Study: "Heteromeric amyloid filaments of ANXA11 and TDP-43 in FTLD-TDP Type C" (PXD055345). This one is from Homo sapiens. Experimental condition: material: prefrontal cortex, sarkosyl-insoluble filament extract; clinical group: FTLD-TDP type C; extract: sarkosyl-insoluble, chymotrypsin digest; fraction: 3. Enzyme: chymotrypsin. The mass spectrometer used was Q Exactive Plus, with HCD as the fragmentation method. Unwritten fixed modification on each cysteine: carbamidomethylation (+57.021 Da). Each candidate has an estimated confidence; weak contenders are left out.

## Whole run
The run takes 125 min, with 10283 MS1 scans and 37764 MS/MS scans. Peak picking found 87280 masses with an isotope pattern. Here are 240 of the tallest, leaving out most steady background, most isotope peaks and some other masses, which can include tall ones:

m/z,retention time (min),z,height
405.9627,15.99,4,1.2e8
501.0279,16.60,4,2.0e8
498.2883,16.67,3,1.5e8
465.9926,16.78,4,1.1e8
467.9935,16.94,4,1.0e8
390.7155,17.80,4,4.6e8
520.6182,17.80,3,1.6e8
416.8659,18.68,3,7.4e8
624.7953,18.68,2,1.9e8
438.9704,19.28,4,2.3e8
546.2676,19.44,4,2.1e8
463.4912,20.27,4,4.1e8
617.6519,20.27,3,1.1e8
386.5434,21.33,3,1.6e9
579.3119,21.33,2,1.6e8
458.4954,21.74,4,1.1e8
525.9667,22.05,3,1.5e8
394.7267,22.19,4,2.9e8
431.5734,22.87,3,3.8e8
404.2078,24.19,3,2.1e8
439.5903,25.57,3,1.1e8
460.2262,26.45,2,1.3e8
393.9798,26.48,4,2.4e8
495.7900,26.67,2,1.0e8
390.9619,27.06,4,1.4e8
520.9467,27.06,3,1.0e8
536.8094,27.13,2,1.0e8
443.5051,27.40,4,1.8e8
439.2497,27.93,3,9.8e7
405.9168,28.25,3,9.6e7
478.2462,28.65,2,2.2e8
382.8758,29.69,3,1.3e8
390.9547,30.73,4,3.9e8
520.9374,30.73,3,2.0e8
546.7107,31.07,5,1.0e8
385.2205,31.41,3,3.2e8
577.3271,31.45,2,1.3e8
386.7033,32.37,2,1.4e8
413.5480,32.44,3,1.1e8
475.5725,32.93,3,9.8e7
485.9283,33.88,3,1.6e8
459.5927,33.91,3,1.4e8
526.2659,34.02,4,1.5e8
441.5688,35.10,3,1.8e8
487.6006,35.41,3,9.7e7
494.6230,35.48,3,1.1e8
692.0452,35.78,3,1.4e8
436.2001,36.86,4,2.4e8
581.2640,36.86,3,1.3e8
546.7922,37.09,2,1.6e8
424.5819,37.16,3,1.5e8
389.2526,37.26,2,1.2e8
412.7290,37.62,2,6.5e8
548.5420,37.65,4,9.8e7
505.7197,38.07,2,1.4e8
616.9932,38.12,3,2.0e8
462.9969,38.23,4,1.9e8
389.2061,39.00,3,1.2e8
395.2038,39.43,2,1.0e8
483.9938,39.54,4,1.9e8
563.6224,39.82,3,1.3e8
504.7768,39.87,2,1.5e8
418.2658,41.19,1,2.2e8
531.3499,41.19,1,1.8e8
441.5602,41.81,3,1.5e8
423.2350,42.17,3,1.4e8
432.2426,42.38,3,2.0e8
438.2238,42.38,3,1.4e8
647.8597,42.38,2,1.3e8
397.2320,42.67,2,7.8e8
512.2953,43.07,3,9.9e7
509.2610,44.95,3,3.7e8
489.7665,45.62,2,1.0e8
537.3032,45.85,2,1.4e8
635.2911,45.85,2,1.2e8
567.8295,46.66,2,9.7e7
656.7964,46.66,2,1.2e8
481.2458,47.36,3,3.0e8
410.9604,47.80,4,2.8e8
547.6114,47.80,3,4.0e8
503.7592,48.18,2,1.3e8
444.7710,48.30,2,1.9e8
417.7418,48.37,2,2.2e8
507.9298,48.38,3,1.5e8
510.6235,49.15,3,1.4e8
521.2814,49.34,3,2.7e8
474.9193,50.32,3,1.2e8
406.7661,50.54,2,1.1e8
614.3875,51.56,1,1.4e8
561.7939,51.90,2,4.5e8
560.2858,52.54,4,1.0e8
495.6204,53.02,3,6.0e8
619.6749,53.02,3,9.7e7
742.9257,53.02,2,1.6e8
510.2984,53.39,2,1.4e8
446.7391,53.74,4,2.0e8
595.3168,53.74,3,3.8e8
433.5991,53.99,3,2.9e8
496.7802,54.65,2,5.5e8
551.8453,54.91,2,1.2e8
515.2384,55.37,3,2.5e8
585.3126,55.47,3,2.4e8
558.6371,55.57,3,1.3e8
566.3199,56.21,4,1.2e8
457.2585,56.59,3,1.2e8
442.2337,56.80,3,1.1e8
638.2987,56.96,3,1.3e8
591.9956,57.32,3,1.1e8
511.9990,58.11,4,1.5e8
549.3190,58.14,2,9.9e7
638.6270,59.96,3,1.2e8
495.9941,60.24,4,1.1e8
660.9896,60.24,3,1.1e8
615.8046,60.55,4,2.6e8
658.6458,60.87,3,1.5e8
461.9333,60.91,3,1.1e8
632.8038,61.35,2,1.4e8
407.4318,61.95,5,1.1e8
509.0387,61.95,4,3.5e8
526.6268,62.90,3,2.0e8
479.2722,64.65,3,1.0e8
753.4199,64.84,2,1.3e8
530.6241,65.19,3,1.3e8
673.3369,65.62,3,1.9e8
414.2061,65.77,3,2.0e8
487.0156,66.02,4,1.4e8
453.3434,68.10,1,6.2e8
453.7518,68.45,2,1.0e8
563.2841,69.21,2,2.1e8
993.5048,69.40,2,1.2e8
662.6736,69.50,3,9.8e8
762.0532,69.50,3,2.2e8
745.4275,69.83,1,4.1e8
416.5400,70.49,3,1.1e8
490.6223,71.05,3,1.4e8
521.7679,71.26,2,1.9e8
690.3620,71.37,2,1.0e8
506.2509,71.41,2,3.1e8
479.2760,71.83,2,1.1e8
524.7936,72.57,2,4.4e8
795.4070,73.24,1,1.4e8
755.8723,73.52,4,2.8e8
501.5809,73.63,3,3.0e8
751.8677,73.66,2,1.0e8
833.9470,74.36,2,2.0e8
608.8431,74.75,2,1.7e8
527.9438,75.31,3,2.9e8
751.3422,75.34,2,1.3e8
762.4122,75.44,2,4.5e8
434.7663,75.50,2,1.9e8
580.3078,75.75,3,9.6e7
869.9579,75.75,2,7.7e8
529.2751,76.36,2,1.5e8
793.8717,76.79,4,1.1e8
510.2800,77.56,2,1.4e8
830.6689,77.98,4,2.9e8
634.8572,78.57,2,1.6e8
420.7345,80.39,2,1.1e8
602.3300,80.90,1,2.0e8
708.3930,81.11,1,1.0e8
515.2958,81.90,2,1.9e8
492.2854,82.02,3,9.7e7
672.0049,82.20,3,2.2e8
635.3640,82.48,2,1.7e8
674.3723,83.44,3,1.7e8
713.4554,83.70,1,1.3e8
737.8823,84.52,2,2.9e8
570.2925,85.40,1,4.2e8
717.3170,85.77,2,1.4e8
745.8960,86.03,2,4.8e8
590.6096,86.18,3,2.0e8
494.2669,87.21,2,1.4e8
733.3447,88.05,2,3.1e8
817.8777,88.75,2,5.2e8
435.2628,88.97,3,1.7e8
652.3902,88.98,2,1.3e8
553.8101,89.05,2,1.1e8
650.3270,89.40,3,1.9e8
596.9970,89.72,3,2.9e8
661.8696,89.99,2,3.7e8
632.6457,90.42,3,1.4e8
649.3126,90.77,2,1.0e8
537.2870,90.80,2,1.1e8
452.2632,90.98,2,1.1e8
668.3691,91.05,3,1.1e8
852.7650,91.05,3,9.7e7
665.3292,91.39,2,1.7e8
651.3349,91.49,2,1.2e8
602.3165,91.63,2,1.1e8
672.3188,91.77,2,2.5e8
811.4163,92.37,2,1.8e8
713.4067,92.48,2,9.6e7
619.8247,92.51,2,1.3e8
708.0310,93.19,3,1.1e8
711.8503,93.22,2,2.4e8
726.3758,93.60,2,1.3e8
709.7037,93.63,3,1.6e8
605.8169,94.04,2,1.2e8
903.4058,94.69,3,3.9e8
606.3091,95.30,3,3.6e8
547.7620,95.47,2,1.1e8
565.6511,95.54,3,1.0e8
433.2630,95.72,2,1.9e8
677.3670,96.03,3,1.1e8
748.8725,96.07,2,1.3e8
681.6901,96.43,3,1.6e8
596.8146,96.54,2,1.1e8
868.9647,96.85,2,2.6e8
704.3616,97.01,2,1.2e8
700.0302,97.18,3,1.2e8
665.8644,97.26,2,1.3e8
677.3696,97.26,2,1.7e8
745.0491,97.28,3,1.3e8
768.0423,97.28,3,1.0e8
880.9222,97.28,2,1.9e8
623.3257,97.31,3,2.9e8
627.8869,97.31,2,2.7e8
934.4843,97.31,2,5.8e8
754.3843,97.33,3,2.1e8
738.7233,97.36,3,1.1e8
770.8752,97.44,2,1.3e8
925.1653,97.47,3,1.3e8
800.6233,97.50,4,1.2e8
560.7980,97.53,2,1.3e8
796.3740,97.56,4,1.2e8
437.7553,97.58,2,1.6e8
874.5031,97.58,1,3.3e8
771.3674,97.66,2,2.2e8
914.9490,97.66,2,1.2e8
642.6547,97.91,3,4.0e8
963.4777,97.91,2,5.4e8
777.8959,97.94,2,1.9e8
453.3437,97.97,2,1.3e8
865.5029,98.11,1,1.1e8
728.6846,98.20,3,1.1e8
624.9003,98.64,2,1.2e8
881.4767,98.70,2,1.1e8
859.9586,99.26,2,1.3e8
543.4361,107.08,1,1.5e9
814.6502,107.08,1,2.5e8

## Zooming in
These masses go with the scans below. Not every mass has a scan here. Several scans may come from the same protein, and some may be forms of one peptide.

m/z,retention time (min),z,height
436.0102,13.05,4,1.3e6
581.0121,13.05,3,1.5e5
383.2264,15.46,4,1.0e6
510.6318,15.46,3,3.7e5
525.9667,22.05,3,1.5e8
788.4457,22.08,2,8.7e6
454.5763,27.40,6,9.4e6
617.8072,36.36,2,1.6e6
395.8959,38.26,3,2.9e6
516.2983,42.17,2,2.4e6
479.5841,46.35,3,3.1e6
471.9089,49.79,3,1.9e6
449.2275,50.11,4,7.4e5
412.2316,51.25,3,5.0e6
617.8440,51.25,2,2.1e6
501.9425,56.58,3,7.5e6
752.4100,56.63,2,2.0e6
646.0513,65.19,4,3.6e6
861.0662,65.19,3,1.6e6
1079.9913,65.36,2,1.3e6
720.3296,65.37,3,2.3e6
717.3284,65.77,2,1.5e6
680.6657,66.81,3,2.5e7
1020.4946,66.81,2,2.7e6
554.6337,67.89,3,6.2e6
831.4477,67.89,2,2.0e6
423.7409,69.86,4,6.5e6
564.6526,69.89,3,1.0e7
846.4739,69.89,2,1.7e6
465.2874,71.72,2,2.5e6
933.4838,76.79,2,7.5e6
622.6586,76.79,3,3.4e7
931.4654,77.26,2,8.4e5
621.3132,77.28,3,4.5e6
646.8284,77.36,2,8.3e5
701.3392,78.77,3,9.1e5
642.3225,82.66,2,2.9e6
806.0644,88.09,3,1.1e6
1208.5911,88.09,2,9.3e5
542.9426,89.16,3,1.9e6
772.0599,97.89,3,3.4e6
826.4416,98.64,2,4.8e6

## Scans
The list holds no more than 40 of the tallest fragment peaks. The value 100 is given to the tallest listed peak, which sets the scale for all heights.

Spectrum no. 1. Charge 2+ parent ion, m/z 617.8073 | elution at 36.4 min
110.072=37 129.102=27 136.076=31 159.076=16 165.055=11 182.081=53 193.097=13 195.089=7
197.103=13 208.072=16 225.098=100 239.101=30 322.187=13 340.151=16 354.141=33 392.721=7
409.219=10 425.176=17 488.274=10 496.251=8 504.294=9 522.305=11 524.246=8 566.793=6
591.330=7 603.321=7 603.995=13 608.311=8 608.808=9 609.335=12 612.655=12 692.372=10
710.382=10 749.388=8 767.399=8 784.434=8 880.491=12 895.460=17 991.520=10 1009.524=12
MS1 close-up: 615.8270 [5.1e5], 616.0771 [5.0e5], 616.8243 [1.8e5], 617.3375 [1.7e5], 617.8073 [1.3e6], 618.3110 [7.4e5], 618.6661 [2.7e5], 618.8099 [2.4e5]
Labelled peaks:
Imm-H 110.072
Imm-Y 136.076
internal TG 159.076
y1 182.081
internal HS-CO 197.103
internal HS 225.098
y2 239.101
b3 322.187
y3 340.151
b4 409.219
b5-H2O 504.294
b5 522.305
b6-H2O 591.330
prec-H2O^2+ 608.808
b6 609.335
b7-H2O 692.372
b7 710.382
b8-H2O 749.388
b8 767.399
b9 895.460
Possible peptides:
- LAHSLSTGQTGY, probability 99%

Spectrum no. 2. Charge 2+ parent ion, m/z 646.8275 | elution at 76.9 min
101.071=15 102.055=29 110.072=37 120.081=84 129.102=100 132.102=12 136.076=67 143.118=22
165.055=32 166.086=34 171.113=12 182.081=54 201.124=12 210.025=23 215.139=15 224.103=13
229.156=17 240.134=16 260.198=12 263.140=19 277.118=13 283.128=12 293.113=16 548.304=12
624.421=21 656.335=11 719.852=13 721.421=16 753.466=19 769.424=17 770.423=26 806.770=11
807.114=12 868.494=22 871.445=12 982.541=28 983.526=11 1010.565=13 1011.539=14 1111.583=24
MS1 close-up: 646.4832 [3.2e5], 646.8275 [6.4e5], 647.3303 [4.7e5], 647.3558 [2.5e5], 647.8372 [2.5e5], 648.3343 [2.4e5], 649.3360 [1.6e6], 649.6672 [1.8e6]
Labelled peaks:
Imm-E 102.055
Imm-Y 136.076
a2 143.118
b2 171.113
y1 182.081
y2-H2O 293.113
b6 624.421
b7 753.466
b8 868.494
b9 982.541
b10 1111.583
Possible peptides:
- GLARLIEDNEY, probability 99%

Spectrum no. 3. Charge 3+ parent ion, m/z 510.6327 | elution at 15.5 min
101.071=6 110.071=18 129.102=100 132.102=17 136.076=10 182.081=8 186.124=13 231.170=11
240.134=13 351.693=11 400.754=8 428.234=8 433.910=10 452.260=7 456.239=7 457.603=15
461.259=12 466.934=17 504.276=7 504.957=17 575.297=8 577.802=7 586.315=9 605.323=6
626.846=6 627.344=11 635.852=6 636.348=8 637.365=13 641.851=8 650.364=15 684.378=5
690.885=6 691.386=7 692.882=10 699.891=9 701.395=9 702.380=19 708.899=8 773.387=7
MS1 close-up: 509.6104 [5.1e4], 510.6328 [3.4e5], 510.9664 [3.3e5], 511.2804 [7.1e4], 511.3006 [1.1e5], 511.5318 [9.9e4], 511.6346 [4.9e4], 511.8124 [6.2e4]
Labelled peaks:
Imm-Q 101.071
y1 132.102
y2 231.170
b2-NH3 240.134
prec-NH3^3+ 504.957
b10-NH3^2+ 577.802
b10^2+ 586.315
y11^2+ 637.365
b11-NH3^2+ 641.851
b11^2+ 650.364
b12-H2O^2+ 690.885
b12-NH3^2+ 691.386
y12-NH3^2+ 692.882
b12^2+ 699.891
y12^2+ 701.395
b6 773.387
Possible peptides:
- KQMQEKKNVGKVL, probability 99%

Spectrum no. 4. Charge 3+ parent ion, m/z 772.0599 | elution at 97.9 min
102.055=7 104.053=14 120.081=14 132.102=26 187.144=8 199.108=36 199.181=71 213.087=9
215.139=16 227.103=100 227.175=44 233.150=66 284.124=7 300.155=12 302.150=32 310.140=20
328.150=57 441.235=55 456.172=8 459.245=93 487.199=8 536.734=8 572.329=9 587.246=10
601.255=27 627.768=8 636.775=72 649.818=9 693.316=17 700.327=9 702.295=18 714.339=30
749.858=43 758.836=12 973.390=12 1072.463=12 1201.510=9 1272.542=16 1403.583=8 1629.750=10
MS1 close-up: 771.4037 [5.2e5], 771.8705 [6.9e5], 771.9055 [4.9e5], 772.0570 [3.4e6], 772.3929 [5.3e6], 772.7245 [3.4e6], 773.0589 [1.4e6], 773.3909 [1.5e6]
Labelled peaks:
Imm-E 102.055
Imm-M 104.053
y1 132.102
internal PE-CO 199.108
a2 199.181
internal PD 213.087
y2-H2O 215.139
internal PE 227.103
b2 227.175
y2 233.150
internal VEA 300.155
internal PET-H2O 310.140
internal PET 328.150
y4-H2O 441.235
internal PDQD 456.172
y4 459.245
y5 572.329
b11^2+ 649.818
b12^2+ 714.339
b13^2+ 749.858
b14 1629.750
Possible peptides:
- ILPDQDKMEEVEAMLLPETL, probability 90%

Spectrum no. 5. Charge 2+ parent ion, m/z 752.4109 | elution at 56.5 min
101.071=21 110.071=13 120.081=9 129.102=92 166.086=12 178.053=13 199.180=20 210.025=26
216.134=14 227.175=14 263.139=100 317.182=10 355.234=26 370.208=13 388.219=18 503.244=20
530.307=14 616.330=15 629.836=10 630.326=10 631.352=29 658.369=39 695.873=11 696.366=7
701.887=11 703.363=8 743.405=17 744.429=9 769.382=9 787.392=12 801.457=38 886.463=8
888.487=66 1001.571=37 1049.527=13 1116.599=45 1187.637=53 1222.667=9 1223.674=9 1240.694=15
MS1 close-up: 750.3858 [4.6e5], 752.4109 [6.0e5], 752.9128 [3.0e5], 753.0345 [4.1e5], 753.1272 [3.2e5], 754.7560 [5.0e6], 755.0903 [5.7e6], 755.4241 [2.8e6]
Labelled peaks:
internal SK 216.134
b3 317.182
b4-H2O 370.208
b4 388.219
b5 503.244
y5 530.307
b6 616.330
b13^2+ 629.836
y6 631.352
y13^2+ 658.369
y14^2+ 701.887
b7 703.363
prec-H2O^2+ 743.405
y7 744.429
y8 801.457
y9 888.487
y10 1001.571
y11 1116.599
y12 1187.637
Possible peptides:
- TSKADLSGITGARNL, probability 99%

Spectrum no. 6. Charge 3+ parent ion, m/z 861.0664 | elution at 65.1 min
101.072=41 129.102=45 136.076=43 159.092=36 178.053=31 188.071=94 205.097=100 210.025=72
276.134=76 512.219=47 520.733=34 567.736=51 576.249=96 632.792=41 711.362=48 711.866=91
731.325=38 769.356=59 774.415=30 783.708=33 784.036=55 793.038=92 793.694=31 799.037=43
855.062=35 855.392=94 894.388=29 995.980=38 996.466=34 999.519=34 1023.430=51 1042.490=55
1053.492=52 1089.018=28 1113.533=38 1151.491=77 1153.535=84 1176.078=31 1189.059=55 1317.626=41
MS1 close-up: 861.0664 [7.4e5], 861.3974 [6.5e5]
Labelled peaks:
Imm-Q 101.072
Imm-Y 136.076
Imm-W 159.092
y1 205.097
y2 276.134
b8^2+ 512.219
b9-NH3^2+ 567.736
b9^2+ 576.249
b10^2+ 632.792
b6 731.325
prec-H2O^3+ 855.062
prec-NH3^3+ 855.392
b7 894.388
b16^2+ 995.980
b8 1023.430
b17^2+ 1053.492
b18^2+ 1089.018
b9 1151.491
b19^2+ 1153.535
b20^2+ 1189.059
y11 1317.626
Possible peptides:
- NNMRSQYEQLAEQNRKDAEAW, probability 99%

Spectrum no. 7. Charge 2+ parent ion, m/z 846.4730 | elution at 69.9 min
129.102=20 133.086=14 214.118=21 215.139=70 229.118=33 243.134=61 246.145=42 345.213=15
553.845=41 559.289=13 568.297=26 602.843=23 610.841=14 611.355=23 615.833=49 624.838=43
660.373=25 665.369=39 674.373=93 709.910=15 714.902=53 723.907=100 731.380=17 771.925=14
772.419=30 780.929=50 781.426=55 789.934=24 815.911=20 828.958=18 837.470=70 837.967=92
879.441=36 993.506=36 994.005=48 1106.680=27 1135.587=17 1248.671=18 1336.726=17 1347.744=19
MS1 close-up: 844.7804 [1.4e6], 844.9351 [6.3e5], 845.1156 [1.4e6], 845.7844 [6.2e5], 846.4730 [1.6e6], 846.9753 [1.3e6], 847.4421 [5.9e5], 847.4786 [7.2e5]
Labelled peaks:
internal VN 214.118
a2 215.139
y2-NH3 229.118
b2 243.134
y2 246.145
y3 345.213
y10^2+ 553.845
b10-H2O^2+ 559.289
b10^2+ 568.297
y11-NH3^2+ 602.843
y11^2+ 611.355
b11-H2O^2+ 615.833
b11^2+ 624.838
b12-H2O^2+ 665.369
b12^2+ 674.373
b13-H2O^2+ 714.902
b13^2+ 723.907
b14-H2O^2+ 771.925
b14-NH3^2+ 772.419
b14^2+ 780.929
b14^2+ isotope 781.426
prec-H2O^2+ 837.470
prec-NH3^2+ 837.967
b7 879.441
y10 1106.680
b10 1135.587
b11 1248.671
y12 1336.726
b12 1347.744
Possible peptides:
- EIIDDHRAGKIVVNL, probability 98%

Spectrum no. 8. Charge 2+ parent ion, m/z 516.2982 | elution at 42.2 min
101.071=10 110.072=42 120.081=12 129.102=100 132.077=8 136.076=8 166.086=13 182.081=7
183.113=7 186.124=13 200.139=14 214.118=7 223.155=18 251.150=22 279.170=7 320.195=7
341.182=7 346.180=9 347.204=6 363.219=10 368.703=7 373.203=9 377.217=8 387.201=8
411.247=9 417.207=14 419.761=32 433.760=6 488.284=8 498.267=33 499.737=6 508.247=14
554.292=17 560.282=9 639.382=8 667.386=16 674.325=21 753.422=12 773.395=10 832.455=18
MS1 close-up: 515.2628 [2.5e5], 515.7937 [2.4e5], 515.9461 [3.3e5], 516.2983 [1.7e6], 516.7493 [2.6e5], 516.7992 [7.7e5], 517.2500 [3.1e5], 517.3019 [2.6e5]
Labelled peaks:
Imm-F 120.081
y1 166.086
b2-NH3 183.113
b2 200.139
y2 279.170
b7-NH3^2+ 368.703
b7^2+ 377.217
b8^2+ 433.760
b7 753.422
y7 832.455
Possible peptides:
- KAPDKNVIF, probability 85%

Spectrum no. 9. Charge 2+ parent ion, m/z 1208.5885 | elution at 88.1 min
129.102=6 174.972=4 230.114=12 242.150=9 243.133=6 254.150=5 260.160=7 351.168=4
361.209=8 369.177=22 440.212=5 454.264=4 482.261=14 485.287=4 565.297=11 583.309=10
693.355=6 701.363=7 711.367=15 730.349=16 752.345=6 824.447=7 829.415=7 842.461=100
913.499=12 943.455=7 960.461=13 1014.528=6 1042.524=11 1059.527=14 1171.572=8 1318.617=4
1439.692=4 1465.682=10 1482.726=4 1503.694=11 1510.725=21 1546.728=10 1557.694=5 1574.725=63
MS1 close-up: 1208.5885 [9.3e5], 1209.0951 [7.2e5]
Labelled peaks:
internal TQ 230.114
y2-H2O 242.150
y2-NH3 243.133
internal PGV 254.150
y2 260.160
y3 361.209
internal PGVD 369.177
internal PGVDL 482.261
internal PGVDLT 583.309
b7 730.349
b14^2+ 752.345
y8-H2O 824.447
b8 829.415
y8 842.461
y9 913.499
b9 943.455
a10 1014.528
b10 1042.524
b11 1171.572
b12 1318.617
b14-CH4SO 1439.692
b14 1503.694
b15-CH4SO 1510.725
a15 1546.728
b15-NH3 1557.694
b15 1574.725
Possible peptides:
- RNVSTGDVNVEM[+15.9949]NAAPGVDLTQL, probability 90%

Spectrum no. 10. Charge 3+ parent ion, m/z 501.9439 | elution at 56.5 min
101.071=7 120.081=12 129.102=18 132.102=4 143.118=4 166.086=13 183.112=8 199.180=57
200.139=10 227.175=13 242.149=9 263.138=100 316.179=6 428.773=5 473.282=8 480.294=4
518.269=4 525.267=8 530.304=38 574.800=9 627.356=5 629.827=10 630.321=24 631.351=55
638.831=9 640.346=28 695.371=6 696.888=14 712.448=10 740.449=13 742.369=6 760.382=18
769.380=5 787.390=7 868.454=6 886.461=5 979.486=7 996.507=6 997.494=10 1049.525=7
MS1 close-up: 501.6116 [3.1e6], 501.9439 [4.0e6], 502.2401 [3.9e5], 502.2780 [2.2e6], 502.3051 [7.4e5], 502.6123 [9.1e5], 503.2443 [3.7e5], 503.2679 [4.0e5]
Labelled peaks:
y1 132.102
y6^2+ 316.179
y4 473.282
y5 530.304
y6 631.351
b8-H2O 742.369
b8 760.382
Possible peptides:
- TSKADLSGITGARNL, probability 90%

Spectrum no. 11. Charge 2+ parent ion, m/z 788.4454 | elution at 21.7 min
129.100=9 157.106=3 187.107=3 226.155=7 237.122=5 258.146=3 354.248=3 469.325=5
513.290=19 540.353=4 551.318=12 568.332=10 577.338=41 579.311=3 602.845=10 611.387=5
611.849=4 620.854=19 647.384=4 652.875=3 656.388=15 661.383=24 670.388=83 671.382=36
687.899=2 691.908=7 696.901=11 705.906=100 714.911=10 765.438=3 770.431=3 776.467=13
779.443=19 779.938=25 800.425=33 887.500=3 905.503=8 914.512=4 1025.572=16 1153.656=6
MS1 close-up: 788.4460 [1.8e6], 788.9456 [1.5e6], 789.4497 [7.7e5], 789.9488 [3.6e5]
Labelled peaks:
internal SV 187.107
internal PK 226.155
y2 237.122
internal SVA 258.146
internal PKK 354.248
b4 469.325
b9^2+ 513.290
internal PKKSV 540.353
y5 551.318
b10-H2O^2+ 568.332
b10^2+ 577.338
internal PKKSVA 611.387
b11-H2O^2+ 611.849
b11^2+ 620.854
b12-H2O^2+ 661.383
b12^2+ 670.388
b6 671.382
b13-H2O^2+ 696.901
b13^2+ 705.906
y7 776.467
prec-H2O^2+ 779.443
prec-NH3^2+ 779.938
b7 800.425
y8-H2O 887.500
y8 905.503
b9 1025.572
Possible peptides:
- RLAKSDEPKKSVAF, probability 99%

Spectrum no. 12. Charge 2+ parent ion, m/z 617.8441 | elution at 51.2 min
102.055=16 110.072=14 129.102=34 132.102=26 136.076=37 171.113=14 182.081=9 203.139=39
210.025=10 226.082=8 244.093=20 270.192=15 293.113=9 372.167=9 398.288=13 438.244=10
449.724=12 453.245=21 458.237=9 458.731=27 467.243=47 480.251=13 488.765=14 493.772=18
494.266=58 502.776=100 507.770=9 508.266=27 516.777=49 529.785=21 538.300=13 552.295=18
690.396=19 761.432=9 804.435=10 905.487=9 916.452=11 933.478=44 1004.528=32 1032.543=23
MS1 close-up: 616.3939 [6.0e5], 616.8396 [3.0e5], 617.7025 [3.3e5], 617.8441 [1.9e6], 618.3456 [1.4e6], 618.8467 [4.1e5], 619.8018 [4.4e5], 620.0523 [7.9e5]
Labelled peaks:
Imm-E 102.055
y1 132.102
Imm-Y 136.076
internal VA 171.113
y2 203.139
internal EN-H2O 226.082
internal EN 244.093
b2 270.192
internal YE 293.113
b3 398.288
b7-H2O^2+ 458.237
b7-NH3^2+ 458.731
b7^2+ 467.243
b8-H2O^2+ 507.770
b8-NH3^2+ 508.266
b8^2+ 516.777
b9^2+ 552.295
b5 690.396
b6 804.435
a7 905.487
b7-NH3 916.452
b7 933.478
b8 1032.543
Possible peptides:
- RLKYENEVAL, probability 99%

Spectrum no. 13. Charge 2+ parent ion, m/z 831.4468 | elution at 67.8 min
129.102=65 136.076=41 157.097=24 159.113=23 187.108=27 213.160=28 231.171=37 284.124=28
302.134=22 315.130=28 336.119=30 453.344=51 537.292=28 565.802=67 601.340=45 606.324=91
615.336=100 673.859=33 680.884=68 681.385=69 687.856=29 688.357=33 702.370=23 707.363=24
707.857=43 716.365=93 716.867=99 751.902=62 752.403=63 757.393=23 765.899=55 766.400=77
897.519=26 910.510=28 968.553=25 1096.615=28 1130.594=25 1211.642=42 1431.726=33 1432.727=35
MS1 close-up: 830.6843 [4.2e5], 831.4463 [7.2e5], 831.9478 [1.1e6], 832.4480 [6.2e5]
Labelled peaks:
internal GV-CO 129.102
Imm-Y 136.076
internal GV 157.097
a2 159.113
b2 187.108
y2-H2O 213.160
y2 231.171
b3-H2O 284.124
b3 302.134
internal AQD 315.130
internal DYG 336.119
b11^2+ 606.324
y12^2+ 680.884
y12^2+ isotope 681.385
b12^2+ 687.856
b12^2+ isotope 688.357
b13-H2O^2+ 707.363
b13-NH3^2+ 707.857
b13^2+ 716.365
b13^2+ isotope 716.867
b14-NH3^2+ 757.393
b14^2+ 765.899
b14^2+ isotope 766.400
b8 897.519
b9 968.553
b10 1096.615
b11 1211.642
b13 1431.726
b13 isotope 1432.727
Possible peptides:
- VSDPKRTIAQDYGVL, probability 99%

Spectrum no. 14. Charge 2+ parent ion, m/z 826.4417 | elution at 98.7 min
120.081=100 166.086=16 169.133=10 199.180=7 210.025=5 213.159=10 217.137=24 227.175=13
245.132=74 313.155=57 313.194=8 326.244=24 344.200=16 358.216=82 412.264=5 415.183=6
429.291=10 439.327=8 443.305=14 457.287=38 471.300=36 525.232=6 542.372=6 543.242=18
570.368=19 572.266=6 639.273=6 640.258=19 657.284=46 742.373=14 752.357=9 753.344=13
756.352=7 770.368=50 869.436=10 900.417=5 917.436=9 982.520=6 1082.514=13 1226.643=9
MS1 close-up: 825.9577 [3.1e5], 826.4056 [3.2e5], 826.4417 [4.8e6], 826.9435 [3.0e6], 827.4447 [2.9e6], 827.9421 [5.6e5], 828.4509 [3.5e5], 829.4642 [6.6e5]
Labelled peaks:
Imm-F 120.081
y1 166.086
internal II-CO 199.180
internal IV 213.159
a2 217.137
internal II 227.175
b2 245.132
y2 313.155
internal IIV 326.244
b3 358.216
internal PTDT 415.183
a4 443.305
internal MIIV 457.287
b4 471.300
a5 542.372
internal PTDTQ 543.242
b5 570.368
internal PTDTQN 657.284
y6-NH3 752.357
y9 1082.514
b11 1226.643
Possible peptides:
- LMIIVPTDTQNIFF, probability 99%

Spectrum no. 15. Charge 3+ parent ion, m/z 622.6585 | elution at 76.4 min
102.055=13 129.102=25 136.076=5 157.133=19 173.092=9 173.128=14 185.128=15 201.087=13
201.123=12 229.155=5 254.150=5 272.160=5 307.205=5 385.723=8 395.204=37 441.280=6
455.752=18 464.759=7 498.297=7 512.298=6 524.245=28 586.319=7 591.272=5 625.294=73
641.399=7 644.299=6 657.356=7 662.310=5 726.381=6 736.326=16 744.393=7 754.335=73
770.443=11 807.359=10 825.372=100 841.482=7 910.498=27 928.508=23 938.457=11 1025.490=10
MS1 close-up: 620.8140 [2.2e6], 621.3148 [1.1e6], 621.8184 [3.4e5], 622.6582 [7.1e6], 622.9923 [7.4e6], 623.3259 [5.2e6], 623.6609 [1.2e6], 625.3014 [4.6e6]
Labelled peaks:
Imm-E 102.055
Imm-Y 136.076
a2 157.133
internal EA-CO 173.092
internal SL-CO 173.128
b2 185.128
internal EA 201.087
internal SL 201.123
internal ASL-H2O 254.150
internal ASL 272.160
b7^2+ 385.723
y3 395.204
b4 441.280
b9-H2O^2+ 455.752
b9^2+ 464.759
b10-H2O^2+ 512.298
y4 524.245
y5 625.294
b6 641.399
y6-H2O 736.326
y6 754.335
b7 770.443
y7-H2O 807.359
y7 825.372
b8 841.482
b9-H2O 910.498
b9 928.508
y8 938.457
y9 1025.490
Possible peptides:
- ALKQSLEASLAETEGRY, probability 99%

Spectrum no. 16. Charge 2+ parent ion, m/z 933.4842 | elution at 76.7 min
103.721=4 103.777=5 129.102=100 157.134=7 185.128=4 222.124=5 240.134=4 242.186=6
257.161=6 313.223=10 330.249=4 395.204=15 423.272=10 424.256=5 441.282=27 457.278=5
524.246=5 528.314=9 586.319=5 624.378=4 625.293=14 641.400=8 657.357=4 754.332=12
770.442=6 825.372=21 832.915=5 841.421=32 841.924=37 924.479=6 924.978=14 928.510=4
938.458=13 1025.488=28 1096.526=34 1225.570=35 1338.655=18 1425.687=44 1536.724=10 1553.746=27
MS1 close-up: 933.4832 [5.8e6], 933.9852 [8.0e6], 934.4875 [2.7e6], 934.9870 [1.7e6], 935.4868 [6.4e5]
Same neutral mass as scan 15, at another charge and at about the same time. Recurring here: scan 15's b9, y3, y4, y5, y6, y7, y8 and y9.
Labelled peaks:
a2 157.134
b2 185.128
internal LK 242.186
internal KQ 257.161
b3 313.223
y3 395.204
b4-H2O 423.272
b4-NH3 424.256
b4 441.282
internal LKQS 457.278
y4 524.246
b5 528.314
y5 625.293
b6 641.400
y6 754.332
b7 770.442
y7 825.372
y15-NH3^2+ 832.915
y15^2+ 841.421
y15^2+ isotope 841.924
prec-H2O^2+ 924.479
prec-NH3^2+ 924.978
b9 928.510
y8 938.458
y9 1025.488
y10 1096.526
y11 1225.570
y12 1338.655
y13 1425.687
y14-NH3 1536.724
y14 1553.746
Possible peptides:
- ALKQSLEASLAETEGRY, probability 99%

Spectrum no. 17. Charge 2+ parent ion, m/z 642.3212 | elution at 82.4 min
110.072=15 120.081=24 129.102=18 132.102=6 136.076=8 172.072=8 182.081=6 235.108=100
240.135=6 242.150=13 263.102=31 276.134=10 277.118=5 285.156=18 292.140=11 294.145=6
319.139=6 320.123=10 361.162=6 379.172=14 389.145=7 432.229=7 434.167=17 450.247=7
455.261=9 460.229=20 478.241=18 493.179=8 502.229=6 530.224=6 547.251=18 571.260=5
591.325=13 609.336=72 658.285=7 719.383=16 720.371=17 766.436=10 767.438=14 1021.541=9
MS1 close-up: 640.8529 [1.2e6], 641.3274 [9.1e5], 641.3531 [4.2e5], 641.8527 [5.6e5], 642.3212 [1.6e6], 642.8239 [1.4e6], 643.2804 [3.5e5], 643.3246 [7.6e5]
Labelled peaks:
Imm-H 110.072
Imm-F 120.081
y1 132.102
internal GN 172.072
a2 235.108
internal LQ 242.150
b2 263.102
internal GNL 285.156
internal PGH 292.140
internal FGN 319.139
b3 320.123
internal PGHS 379.172
b4 434.167
y4 455.261
internal PGHSV 478.241
b5-NH3 530.224
b5 547.251
y6-H2O 591.325
y6 609.336
b6-NH3 658.285
y7-H2O 719.383
y7-NH3 720.371
y10 1021.541
Possible peptides:
- DFGNLQPGHSVL, probability 99%

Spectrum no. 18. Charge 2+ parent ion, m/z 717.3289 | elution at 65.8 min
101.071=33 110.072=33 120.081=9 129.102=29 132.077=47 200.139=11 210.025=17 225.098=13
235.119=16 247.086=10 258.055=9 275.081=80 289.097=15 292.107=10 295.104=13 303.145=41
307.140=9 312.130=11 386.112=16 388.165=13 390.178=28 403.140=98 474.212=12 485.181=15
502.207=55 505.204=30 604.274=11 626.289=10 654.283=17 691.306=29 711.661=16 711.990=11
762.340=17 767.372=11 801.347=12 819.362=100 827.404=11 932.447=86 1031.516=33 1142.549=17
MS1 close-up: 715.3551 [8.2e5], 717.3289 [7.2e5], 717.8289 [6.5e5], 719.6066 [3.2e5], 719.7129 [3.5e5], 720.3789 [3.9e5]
Labelled peaks:
Imm-Q 101.071
Imm-H 110.072
Imm-F 120.081
internal SH 225.098
a2 247.086
b2-NH3 258.055
b2 275.081
internal CQ 289.097
y2 303.145
b3-NH3 386.112
internal CQV 388.165
y3 390.178
b3 403.140
a4 474.212
b4-NH3 485.181
b4 502.207
y4 505.204
y5 604.274
y6 691.306
y7 762.340
y8-H2O 801.347
y8 819.362
y9 932.447
y10 1031.516
y11-NH3 1142.549
Possible peptides:
- NCQVIGASVDSHF, probability 99%

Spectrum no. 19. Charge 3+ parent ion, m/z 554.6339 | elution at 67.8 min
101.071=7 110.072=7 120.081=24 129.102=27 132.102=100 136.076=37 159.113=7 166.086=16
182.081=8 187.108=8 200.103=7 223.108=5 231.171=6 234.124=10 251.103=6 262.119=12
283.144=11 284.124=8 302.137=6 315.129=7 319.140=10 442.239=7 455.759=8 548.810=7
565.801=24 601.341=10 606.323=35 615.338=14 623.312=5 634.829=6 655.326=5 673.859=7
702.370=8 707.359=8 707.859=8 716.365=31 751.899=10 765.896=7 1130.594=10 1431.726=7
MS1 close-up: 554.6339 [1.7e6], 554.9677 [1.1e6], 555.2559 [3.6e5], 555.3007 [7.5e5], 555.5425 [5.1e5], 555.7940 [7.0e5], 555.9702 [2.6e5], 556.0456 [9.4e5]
The same neutral mass as scan 13, in a different charge state and at about the same time. Shared peaks include that scan's b2, b3, b11^2+, b13, b13^2+, b14^2+ and y2.
Labelled peaks:
Imm-Q 101.071
y1 132.102
Imm-Y 136.076
a2 159.113
b2 187.108
internal AQ 200.103
y2 231.171
b3-H2O 284.124
b3 302.137
internal AQD 315.129
b10^2+ 548.810
b11^2+ 606.323
b13-H2O^2+ 707.359
b13-NH3^2+ 707.859
b13^2+ 716.365
b14^2+ 765.896
b13 1431.726
Possible peptides:
- VSDPKRTIAQDYGVL, probability 90%

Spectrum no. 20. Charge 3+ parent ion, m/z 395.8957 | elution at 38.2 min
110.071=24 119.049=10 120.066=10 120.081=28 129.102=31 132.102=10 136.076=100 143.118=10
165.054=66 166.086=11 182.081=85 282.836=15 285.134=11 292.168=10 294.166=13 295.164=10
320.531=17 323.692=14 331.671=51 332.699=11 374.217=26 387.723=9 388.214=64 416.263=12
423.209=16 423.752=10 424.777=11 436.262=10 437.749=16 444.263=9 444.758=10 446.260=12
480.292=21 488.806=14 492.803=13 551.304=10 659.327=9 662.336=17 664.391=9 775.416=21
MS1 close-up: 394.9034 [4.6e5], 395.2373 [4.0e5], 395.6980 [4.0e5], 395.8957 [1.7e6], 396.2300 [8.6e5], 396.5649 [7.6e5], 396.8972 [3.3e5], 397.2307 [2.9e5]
Labelled peaks:
Imm-H 110.071
Imm-Y 136.076
y1 182.081
b2 294.166
y2 295.164
b5-H2O^2+ 323.692
b5^2+ 332.699
b3 423.209
b7-NH3^2+ 437.749
b7^2+ 446.260
b4 551.304
b5 664.391
Possible peptides:
- RHEKLVQLY, probability 99%

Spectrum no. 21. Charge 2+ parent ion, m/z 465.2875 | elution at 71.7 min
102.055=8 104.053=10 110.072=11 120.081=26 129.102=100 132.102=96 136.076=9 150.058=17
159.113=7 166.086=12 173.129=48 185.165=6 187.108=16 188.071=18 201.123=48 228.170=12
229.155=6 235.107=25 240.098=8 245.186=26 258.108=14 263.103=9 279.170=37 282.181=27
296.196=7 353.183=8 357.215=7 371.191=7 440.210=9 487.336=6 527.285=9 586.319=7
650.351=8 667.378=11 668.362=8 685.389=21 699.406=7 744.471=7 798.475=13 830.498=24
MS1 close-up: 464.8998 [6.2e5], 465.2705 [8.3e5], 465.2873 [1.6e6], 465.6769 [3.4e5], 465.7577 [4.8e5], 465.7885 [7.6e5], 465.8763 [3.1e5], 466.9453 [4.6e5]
Labelled peaks:
a1 102.055
y1 132.102
b2-H2O 240.098
y2 245.186
b2 258.108
b3-H2O 353.183
b3 371.191
b4-H2O 440.210
b5 586.319
b6-H2O 667.378
b6-NH3 668.362
b6 685.389
b7 798.475
Possible peptides:
- EQISKVII, probability 85%

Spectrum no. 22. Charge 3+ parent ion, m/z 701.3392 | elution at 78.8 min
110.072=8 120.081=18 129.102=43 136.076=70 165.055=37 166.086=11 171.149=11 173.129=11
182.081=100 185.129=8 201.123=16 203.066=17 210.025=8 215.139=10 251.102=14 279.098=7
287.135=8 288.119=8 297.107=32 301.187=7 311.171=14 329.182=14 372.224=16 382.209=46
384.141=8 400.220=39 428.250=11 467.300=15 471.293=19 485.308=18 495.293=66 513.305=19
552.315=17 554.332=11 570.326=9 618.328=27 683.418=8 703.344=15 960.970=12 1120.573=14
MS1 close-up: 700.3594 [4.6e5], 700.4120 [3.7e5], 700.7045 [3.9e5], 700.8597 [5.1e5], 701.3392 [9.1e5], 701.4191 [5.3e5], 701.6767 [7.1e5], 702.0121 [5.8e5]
Labelled peaks:
Imm-F 120.081
Imm-Y 136.076
y1 182.081
y2-H2O 279.098
y2 297.107
b3 301.187
b4 372.224
y3 384.141
b5 471.293
b6-CH4SO 554.332
b6 618.328
b13^2+ 703.344
b18^2+ 960.970
Possible peptides:
- KATAVM[+15.9949]PDGQFKDISLSDY, probability 90%

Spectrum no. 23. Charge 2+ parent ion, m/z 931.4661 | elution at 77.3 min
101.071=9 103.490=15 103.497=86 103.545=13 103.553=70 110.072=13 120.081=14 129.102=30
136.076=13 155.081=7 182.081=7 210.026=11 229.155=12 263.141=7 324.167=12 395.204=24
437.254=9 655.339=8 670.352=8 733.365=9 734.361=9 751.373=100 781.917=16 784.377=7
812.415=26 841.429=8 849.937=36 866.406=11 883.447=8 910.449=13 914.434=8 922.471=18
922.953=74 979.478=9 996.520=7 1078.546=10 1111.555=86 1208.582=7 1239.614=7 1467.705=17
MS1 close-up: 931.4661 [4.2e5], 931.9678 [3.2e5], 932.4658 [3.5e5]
Labelled peaks:
Imm-Q 101.071
Imm-Y 136.076
b2 155.081
y1 182.081
y3 395.204
b6 655.339
y6-H2O 733.365
b13^2+ 734.361
y6 751.373
b7 784.377
b14^2+ 812.415
y7 866.406
b8 883.447
prec-H2O^2+ 922.471
prec-NH3^2+ 922.953
y8 979.478
b9 996.520
y9 1078.546
b10 1111.555
b11 1239.614
b13 1467.705
Possible peptides:
- PGMVNREVLDQVERGY, probability 99%

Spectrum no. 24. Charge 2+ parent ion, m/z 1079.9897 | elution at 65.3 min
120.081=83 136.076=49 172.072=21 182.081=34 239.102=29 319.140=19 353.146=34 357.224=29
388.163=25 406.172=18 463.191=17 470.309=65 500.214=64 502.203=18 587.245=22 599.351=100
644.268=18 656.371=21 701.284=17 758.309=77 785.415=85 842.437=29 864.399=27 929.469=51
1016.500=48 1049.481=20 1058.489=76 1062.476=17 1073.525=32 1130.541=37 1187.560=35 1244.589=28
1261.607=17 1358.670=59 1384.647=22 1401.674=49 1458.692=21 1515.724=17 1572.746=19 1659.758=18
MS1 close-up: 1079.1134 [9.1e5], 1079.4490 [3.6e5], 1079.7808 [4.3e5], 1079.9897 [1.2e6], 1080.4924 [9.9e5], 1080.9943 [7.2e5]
Labelled peaks:
Imm-F 120.081
Imm-Y 136.076
internal GGG 172.072
y1 182.081
y2 239.102
internal FGGG 319.140
y4 353.146
b3 357.224
b4 470.309
y5 500.214
y6 587.245
b5 599.351
y7 644.268
b6 656.371
y8 701.284
y9 758.309
b7 785.415
b8 842.437
b9 929.469
b10 1016.500
b11 1073.525
b12 1130.541
b13 1187.560
b14 1244.589
b15-NH3 1384.647
b15 1401.674
b16 1458.692
b17 1515.724
b18 1572.746
b19 1659.758
Possible peptides:
- RSLLEGEGSSGGGGR[+0.9840]GGGSFGGGY, probability 90%

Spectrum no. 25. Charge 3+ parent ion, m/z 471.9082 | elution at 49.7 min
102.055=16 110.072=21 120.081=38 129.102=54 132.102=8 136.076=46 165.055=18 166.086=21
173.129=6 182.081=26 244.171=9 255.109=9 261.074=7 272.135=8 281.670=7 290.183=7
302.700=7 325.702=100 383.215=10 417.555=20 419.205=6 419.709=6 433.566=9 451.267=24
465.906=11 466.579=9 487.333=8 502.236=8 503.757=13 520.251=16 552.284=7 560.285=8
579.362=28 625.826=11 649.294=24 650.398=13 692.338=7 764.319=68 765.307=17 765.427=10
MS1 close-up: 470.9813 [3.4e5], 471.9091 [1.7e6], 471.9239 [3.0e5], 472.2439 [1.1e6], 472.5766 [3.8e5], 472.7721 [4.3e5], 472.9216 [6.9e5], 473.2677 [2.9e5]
Labelled peaks:
Imm-E 102.055
Imm-F 120.081
Imm-Y 136.076
y1 182.081
b2-NH3 255.109
b2 272.135
y4-NH3^2+ 281.670
y4^2+ 290.183
y5^2+ 325.702
y6^2+ 383.215
b3 419.205
y10^3+ 433.566
y3 451.267
prec-H2O^3+ 465.906
b4-H2O 502.236
b4 520.251
b9^2+ 560.285
y4 579.362
b5 649.294
y5 650.398
b6 764.319
y6 765.427
Possible peptides:
- DRFTEDAKRLY, probability 99%

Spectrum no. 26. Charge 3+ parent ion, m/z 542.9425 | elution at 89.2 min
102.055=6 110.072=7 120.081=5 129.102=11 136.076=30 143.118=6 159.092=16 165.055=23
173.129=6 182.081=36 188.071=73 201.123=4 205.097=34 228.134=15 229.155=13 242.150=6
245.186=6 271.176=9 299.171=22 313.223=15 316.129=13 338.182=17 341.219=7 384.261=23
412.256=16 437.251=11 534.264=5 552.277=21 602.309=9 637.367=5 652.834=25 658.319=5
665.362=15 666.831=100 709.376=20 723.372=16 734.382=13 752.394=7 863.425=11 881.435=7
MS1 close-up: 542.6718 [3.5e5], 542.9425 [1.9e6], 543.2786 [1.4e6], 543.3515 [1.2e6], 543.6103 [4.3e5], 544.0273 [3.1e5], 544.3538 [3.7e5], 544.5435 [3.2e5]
Labelled peaks:
Imm-E 102.055
Imm-F 120.081
Imm-Y 136.076
y1 182.081
b10^2+ 602.309
b11-NH3^2+ 658.319
b11^2+ 666.831
b12^2+ 723.372
Possible peptides:
- RDSLEFREIGELY, probability 90%

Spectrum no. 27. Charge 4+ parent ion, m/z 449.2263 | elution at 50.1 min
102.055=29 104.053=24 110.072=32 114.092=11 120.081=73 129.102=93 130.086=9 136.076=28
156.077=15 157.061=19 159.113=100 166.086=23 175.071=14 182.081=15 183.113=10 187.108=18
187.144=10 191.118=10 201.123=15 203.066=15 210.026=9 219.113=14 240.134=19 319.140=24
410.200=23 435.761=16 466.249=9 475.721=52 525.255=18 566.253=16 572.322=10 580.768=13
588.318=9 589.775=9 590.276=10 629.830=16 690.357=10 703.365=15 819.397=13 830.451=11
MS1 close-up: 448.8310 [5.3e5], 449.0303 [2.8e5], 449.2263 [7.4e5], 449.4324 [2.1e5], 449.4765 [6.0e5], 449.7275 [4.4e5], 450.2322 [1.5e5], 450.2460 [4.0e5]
Labelled peaks:
Imm-H 110.072
Imm-F 120.081
Imm-Y 136.076
a2 159.113
y1 182.081
b2 187.108
y2 319.140
y10^2+ 572.322
y11^2+ 629.830
y12^2+ 703.365
y7 830.451
Possible peptides:
- SVSDFDNAKGLNVKHY, probability 90%

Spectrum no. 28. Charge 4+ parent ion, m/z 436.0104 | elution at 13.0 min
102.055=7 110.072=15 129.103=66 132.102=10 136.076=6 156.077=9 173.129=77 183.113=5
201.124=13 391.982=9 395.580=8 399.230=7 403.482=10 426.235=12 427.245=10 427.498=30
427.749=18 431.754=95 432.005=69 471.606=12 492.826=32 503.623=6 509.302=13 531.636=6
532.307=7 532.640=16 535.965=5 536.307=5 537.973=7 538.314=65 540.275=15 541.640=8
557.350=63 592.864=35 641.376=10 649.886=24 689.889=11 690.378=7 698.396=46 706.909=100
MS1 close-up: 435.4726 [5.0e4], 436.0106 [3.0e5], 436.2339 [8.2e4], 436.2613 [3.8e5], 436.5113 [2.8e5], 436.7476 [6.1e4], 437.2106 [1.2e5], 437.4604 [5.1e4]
Labelled peaks:
Imm-E 102.055
y1 132.102
internal SI-CO 173.129
internal SI-H2O 183.113
internal SI 201.124
y10^3+ 395.580
b4-NH3 426.235
prec-NH3^4+ 431.754
prec-NH3^4+ isotope 432.005
y12^3+ 471.606
y8^2+ 492.826
y13^3+ 509.302
y14^3+ 538.314
b5-NH3 540.275
y9^2+ 557.350
y10^2+ 592.864
y11-NH3^2+ 641.376
y11^2+ 649.886
y12-NH3^2+ 698.396
y12^2+ 706.909
Possible peptides:
- KSINNAEKRGKRQVL, probability 99%

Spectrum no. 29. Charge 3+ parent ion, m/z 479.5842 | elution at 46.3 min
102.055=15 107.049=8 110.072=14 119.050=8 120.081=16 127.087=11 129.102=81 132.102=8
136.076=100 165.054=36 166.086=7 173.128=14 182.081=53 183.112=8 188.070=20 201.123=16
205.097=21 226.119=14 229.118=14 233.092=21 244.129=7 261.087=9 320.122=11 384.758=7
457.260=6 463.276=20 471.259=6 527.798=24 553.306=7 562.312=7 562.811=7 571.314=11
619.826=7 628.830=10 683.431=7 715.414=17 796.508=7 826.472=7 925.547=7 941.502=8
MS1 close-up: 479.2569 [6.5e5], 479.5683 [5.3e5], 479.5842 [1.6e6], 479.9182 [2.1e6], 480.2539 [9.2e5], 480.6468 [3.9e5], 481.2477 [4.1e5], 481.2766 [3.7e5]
Labelled peaks:
Imm-E 102.055
Imm-Y 136.076
y1 182.081
a2 201.123
b2 229.118
internal DK 244.129
b8^2+ 463.276
b9^2+ 527.798
b10-H2O^2+ 562.312
b10-H2O^2+ isotope 562.811
b10^2+ 571.314
b11-NH3^2+ 619.826
b7 796.508
b8 925.547
Possible peptides:
- LDKVRALEESNY, probability 99%

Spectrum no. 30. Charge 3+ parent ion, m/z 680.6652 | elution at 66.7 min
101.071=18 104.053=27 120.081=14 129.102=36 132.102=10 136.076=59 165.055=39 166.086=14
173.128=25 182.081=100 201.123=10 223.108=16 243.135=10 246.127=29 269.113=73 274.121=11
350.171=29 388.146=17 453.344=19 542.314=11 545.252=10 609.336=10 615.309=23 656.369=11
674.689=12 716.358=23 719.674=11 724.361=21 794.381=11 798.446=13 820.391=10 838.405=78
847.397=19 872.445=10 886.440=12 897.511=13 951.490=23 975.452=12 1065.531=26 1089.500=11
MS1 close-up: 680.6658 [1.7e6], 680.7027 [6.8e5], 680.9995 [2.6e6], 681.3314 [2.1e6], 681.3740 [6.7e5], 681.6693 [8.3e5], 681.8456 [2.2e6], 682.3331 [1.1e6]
Labelled peaks:
Imm-Q 101.071
Imm-M 104.053
Imm-Y 136.076
internal VT-CO 173.128
y1 182.081
internal VT 201.123
y2 269.113
b7-NH3^2+ 350.171
b4 388.146
b10^2+ 545.252
y5 609.336
b6 615.309
b7 716.358
y6 724.361
b14^2+ 794.381
y7-H2O 820.391
y7 838.405
b8 847.397
b16^2+ 886.440
y8 951.490
b9 975.452
y9 1065.531
b10 1089.500
Possible peptides:
- SGNEKVTMQNLNDRLASY, probability 99%

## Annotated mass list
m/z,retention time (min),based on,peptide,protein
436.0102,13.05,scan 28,KSINNAEKRGKRQVL,RPS15A
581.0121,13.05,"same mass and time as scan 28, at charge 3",KSINNAEKRGKRQVL,RPS15A
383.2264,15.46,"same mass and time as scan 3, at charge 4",KQMQEKKNVGKVL,VAT1
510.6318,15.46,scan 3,KQMQEKKNVGKVL,VAT1
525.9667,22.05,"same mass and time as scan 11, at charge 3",RLAKSDEPKKSVAF,H1-0
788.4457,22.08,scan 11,RLAKSDEPKKSVAF,H1-0
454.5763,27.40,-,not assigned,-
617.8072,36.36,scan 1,LAHSLSTGQTGY,SRC
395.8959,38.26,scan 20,RHEKLVQLY,SRC
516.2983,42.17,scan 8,KAPDKNVIF,SERPINA3
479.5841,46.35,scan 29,LDKVRALEESNY,"KRT10 (or a close relative), a contaminant"
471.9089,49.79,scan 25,DRFTEDAKRLY,SERPINA3
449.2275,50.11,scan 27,SVSDFDNAKGLNVKHY,SRC
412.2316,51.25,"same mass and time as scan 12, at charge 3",RLKYENEVAL,"KRT10 (or a close relative), a contaminant"
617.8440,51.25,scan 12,RLKYENEVAL,"KRT10 (or a close relative), a contaminant"
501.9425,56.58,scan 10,TSKADLSGITGARNL,SERPINA3
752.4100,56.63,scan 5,TSKADLSGITGARNL,SERPINA3
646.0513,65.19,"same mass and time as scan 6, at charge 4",NNMRSQYEQLAEQNRKDAEAW,"KRT10 (or a close relative), a contaminant"
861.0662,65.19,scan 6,NNMRSQYEQLAEQNRKDAEAW,"KRT10 (or a close relative), a contaminant"
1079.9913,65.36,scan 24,RSLLEGEGSSGGGGR[+0.9840]GGGSFGGGY,"KRT10 (or a close relative), a contaminant"
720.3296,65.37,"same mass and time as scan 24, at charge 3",RSLLEGEGSSGGGGR[+0.9840]GGGSFGGGY,"KRT10 (or a close relative), a contaminant"
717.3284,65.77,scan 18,NCQVIGASVDSHF,PRDX1
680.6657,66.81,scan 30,SGNEKVTMQNLNDRLASY,"KRT10 (or a close relative), a contaminant"
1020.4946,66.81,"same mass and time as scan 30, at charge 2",SGNEKVTMQNLNDRLASY,"KRT10 (or a close relative), a contaminant"
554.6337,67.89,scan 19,VSDPKRTIAQDYGVL,PRDX1
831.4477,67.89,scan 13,VSDPKRTIAQDYGVL,PRDX1
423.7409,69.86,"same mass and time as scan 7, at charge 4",EIIDDHRAGKIVVNL,RPS15A
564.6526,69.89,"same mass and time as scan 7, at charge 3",EIIDDHRAGKIVVNL,RPS15A
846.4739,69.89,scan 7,EIIDDHRAGKIVVNL,RPS15A
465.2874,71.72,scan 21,EQISKVII,-
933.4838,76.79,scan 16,ALKQSLEASLAETEGRY,"KRT10 (or a close relative), a contaminant"
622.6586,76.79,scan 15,ALKQSLEASLAETEGRY,"KRT10 (or a close relative), a contaminant"
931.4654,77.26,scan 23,PGMVNREVLDQVERGY,SRC
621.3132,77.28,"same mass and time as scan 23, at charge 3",PGMVNREVLDQVERGY,SRC
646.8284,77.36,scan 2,GLARLIEDNEY,SRC (or a close relative)
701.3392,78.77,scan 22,KATAVM[+15.9949]PDGQFKDISLSDY,PRDX1
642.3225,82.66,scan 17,DFGNLQPGHSVL,VAT1
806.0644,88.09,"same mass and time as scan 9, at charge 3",RNVSTGDVNVEM[+15.9949]NAAPGVDLTQL,"KRT10 (or a close relative), a contaminant"
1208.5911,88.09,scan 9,RNVSTGDVNVEM[+15.9949]NAAPGVDLTQL,"KRT10 (or a close relative), a contaminant"
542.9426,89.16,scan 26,RDSLEFREIGELY,SERPINA3
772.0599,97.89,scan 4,ILPDQDKMEEVEAMLLPETL,SERPINA3
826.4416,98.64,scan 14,LMIIVPTDTQNIFF,SERPINA3

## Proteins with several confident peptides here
- Scans 1, 2, 20, 23 and 27: 5 peptides of Proto-oncogene tyrosine-protein kinase Src (SRC, P12931). These scans cover residues 123-134, 190-205, 321-329, 409-419 and 467-482 of its 536 residues. 1 of the peptides could also come from a close relative.
- Scans 3 and 17: 2 peptides of Synaptic vesicle membrane protein VAT-1 homolog (VAT1, Q99536). These scans cover residues 182-193 and 372-384 of its 393 residues.
- Scans 4, 5, 8, 10, 14, 25 and 26: 6 peptides of Alpha-1-antichymotrypsin (SERPINA3, P01011). These scans cover residues 67-75, 151-161, 277-296, 300-312, 338-352 and 400-413 of its 423 residues.
- Scans 6, 9, 12, 15, 16, 24, 29 and 30: 7 peptides of Keratin, type I cytoskeletal 10 (KRT10, P13645), a common contaminant. These scans cover residues 143-172, 235-244, 295-317, 319-339, 384-400 and 450-473 of its 584 residues. 1 of the peptides could also come from a close relative.
- Scans 7 and 28: 2 peptides of Small ribosomal subunit protein uS8 (RPS15A, P62244). These scans cover residues 12-26 and 51-65 of its 130 residues.
- Scans 13, 18, 19 and 22: 3 peptides of Peroxiredoxin-1 (PRDX1, Q06830). These scans cover residues 16-34, 70-82 and 105-119 of its 199 residues.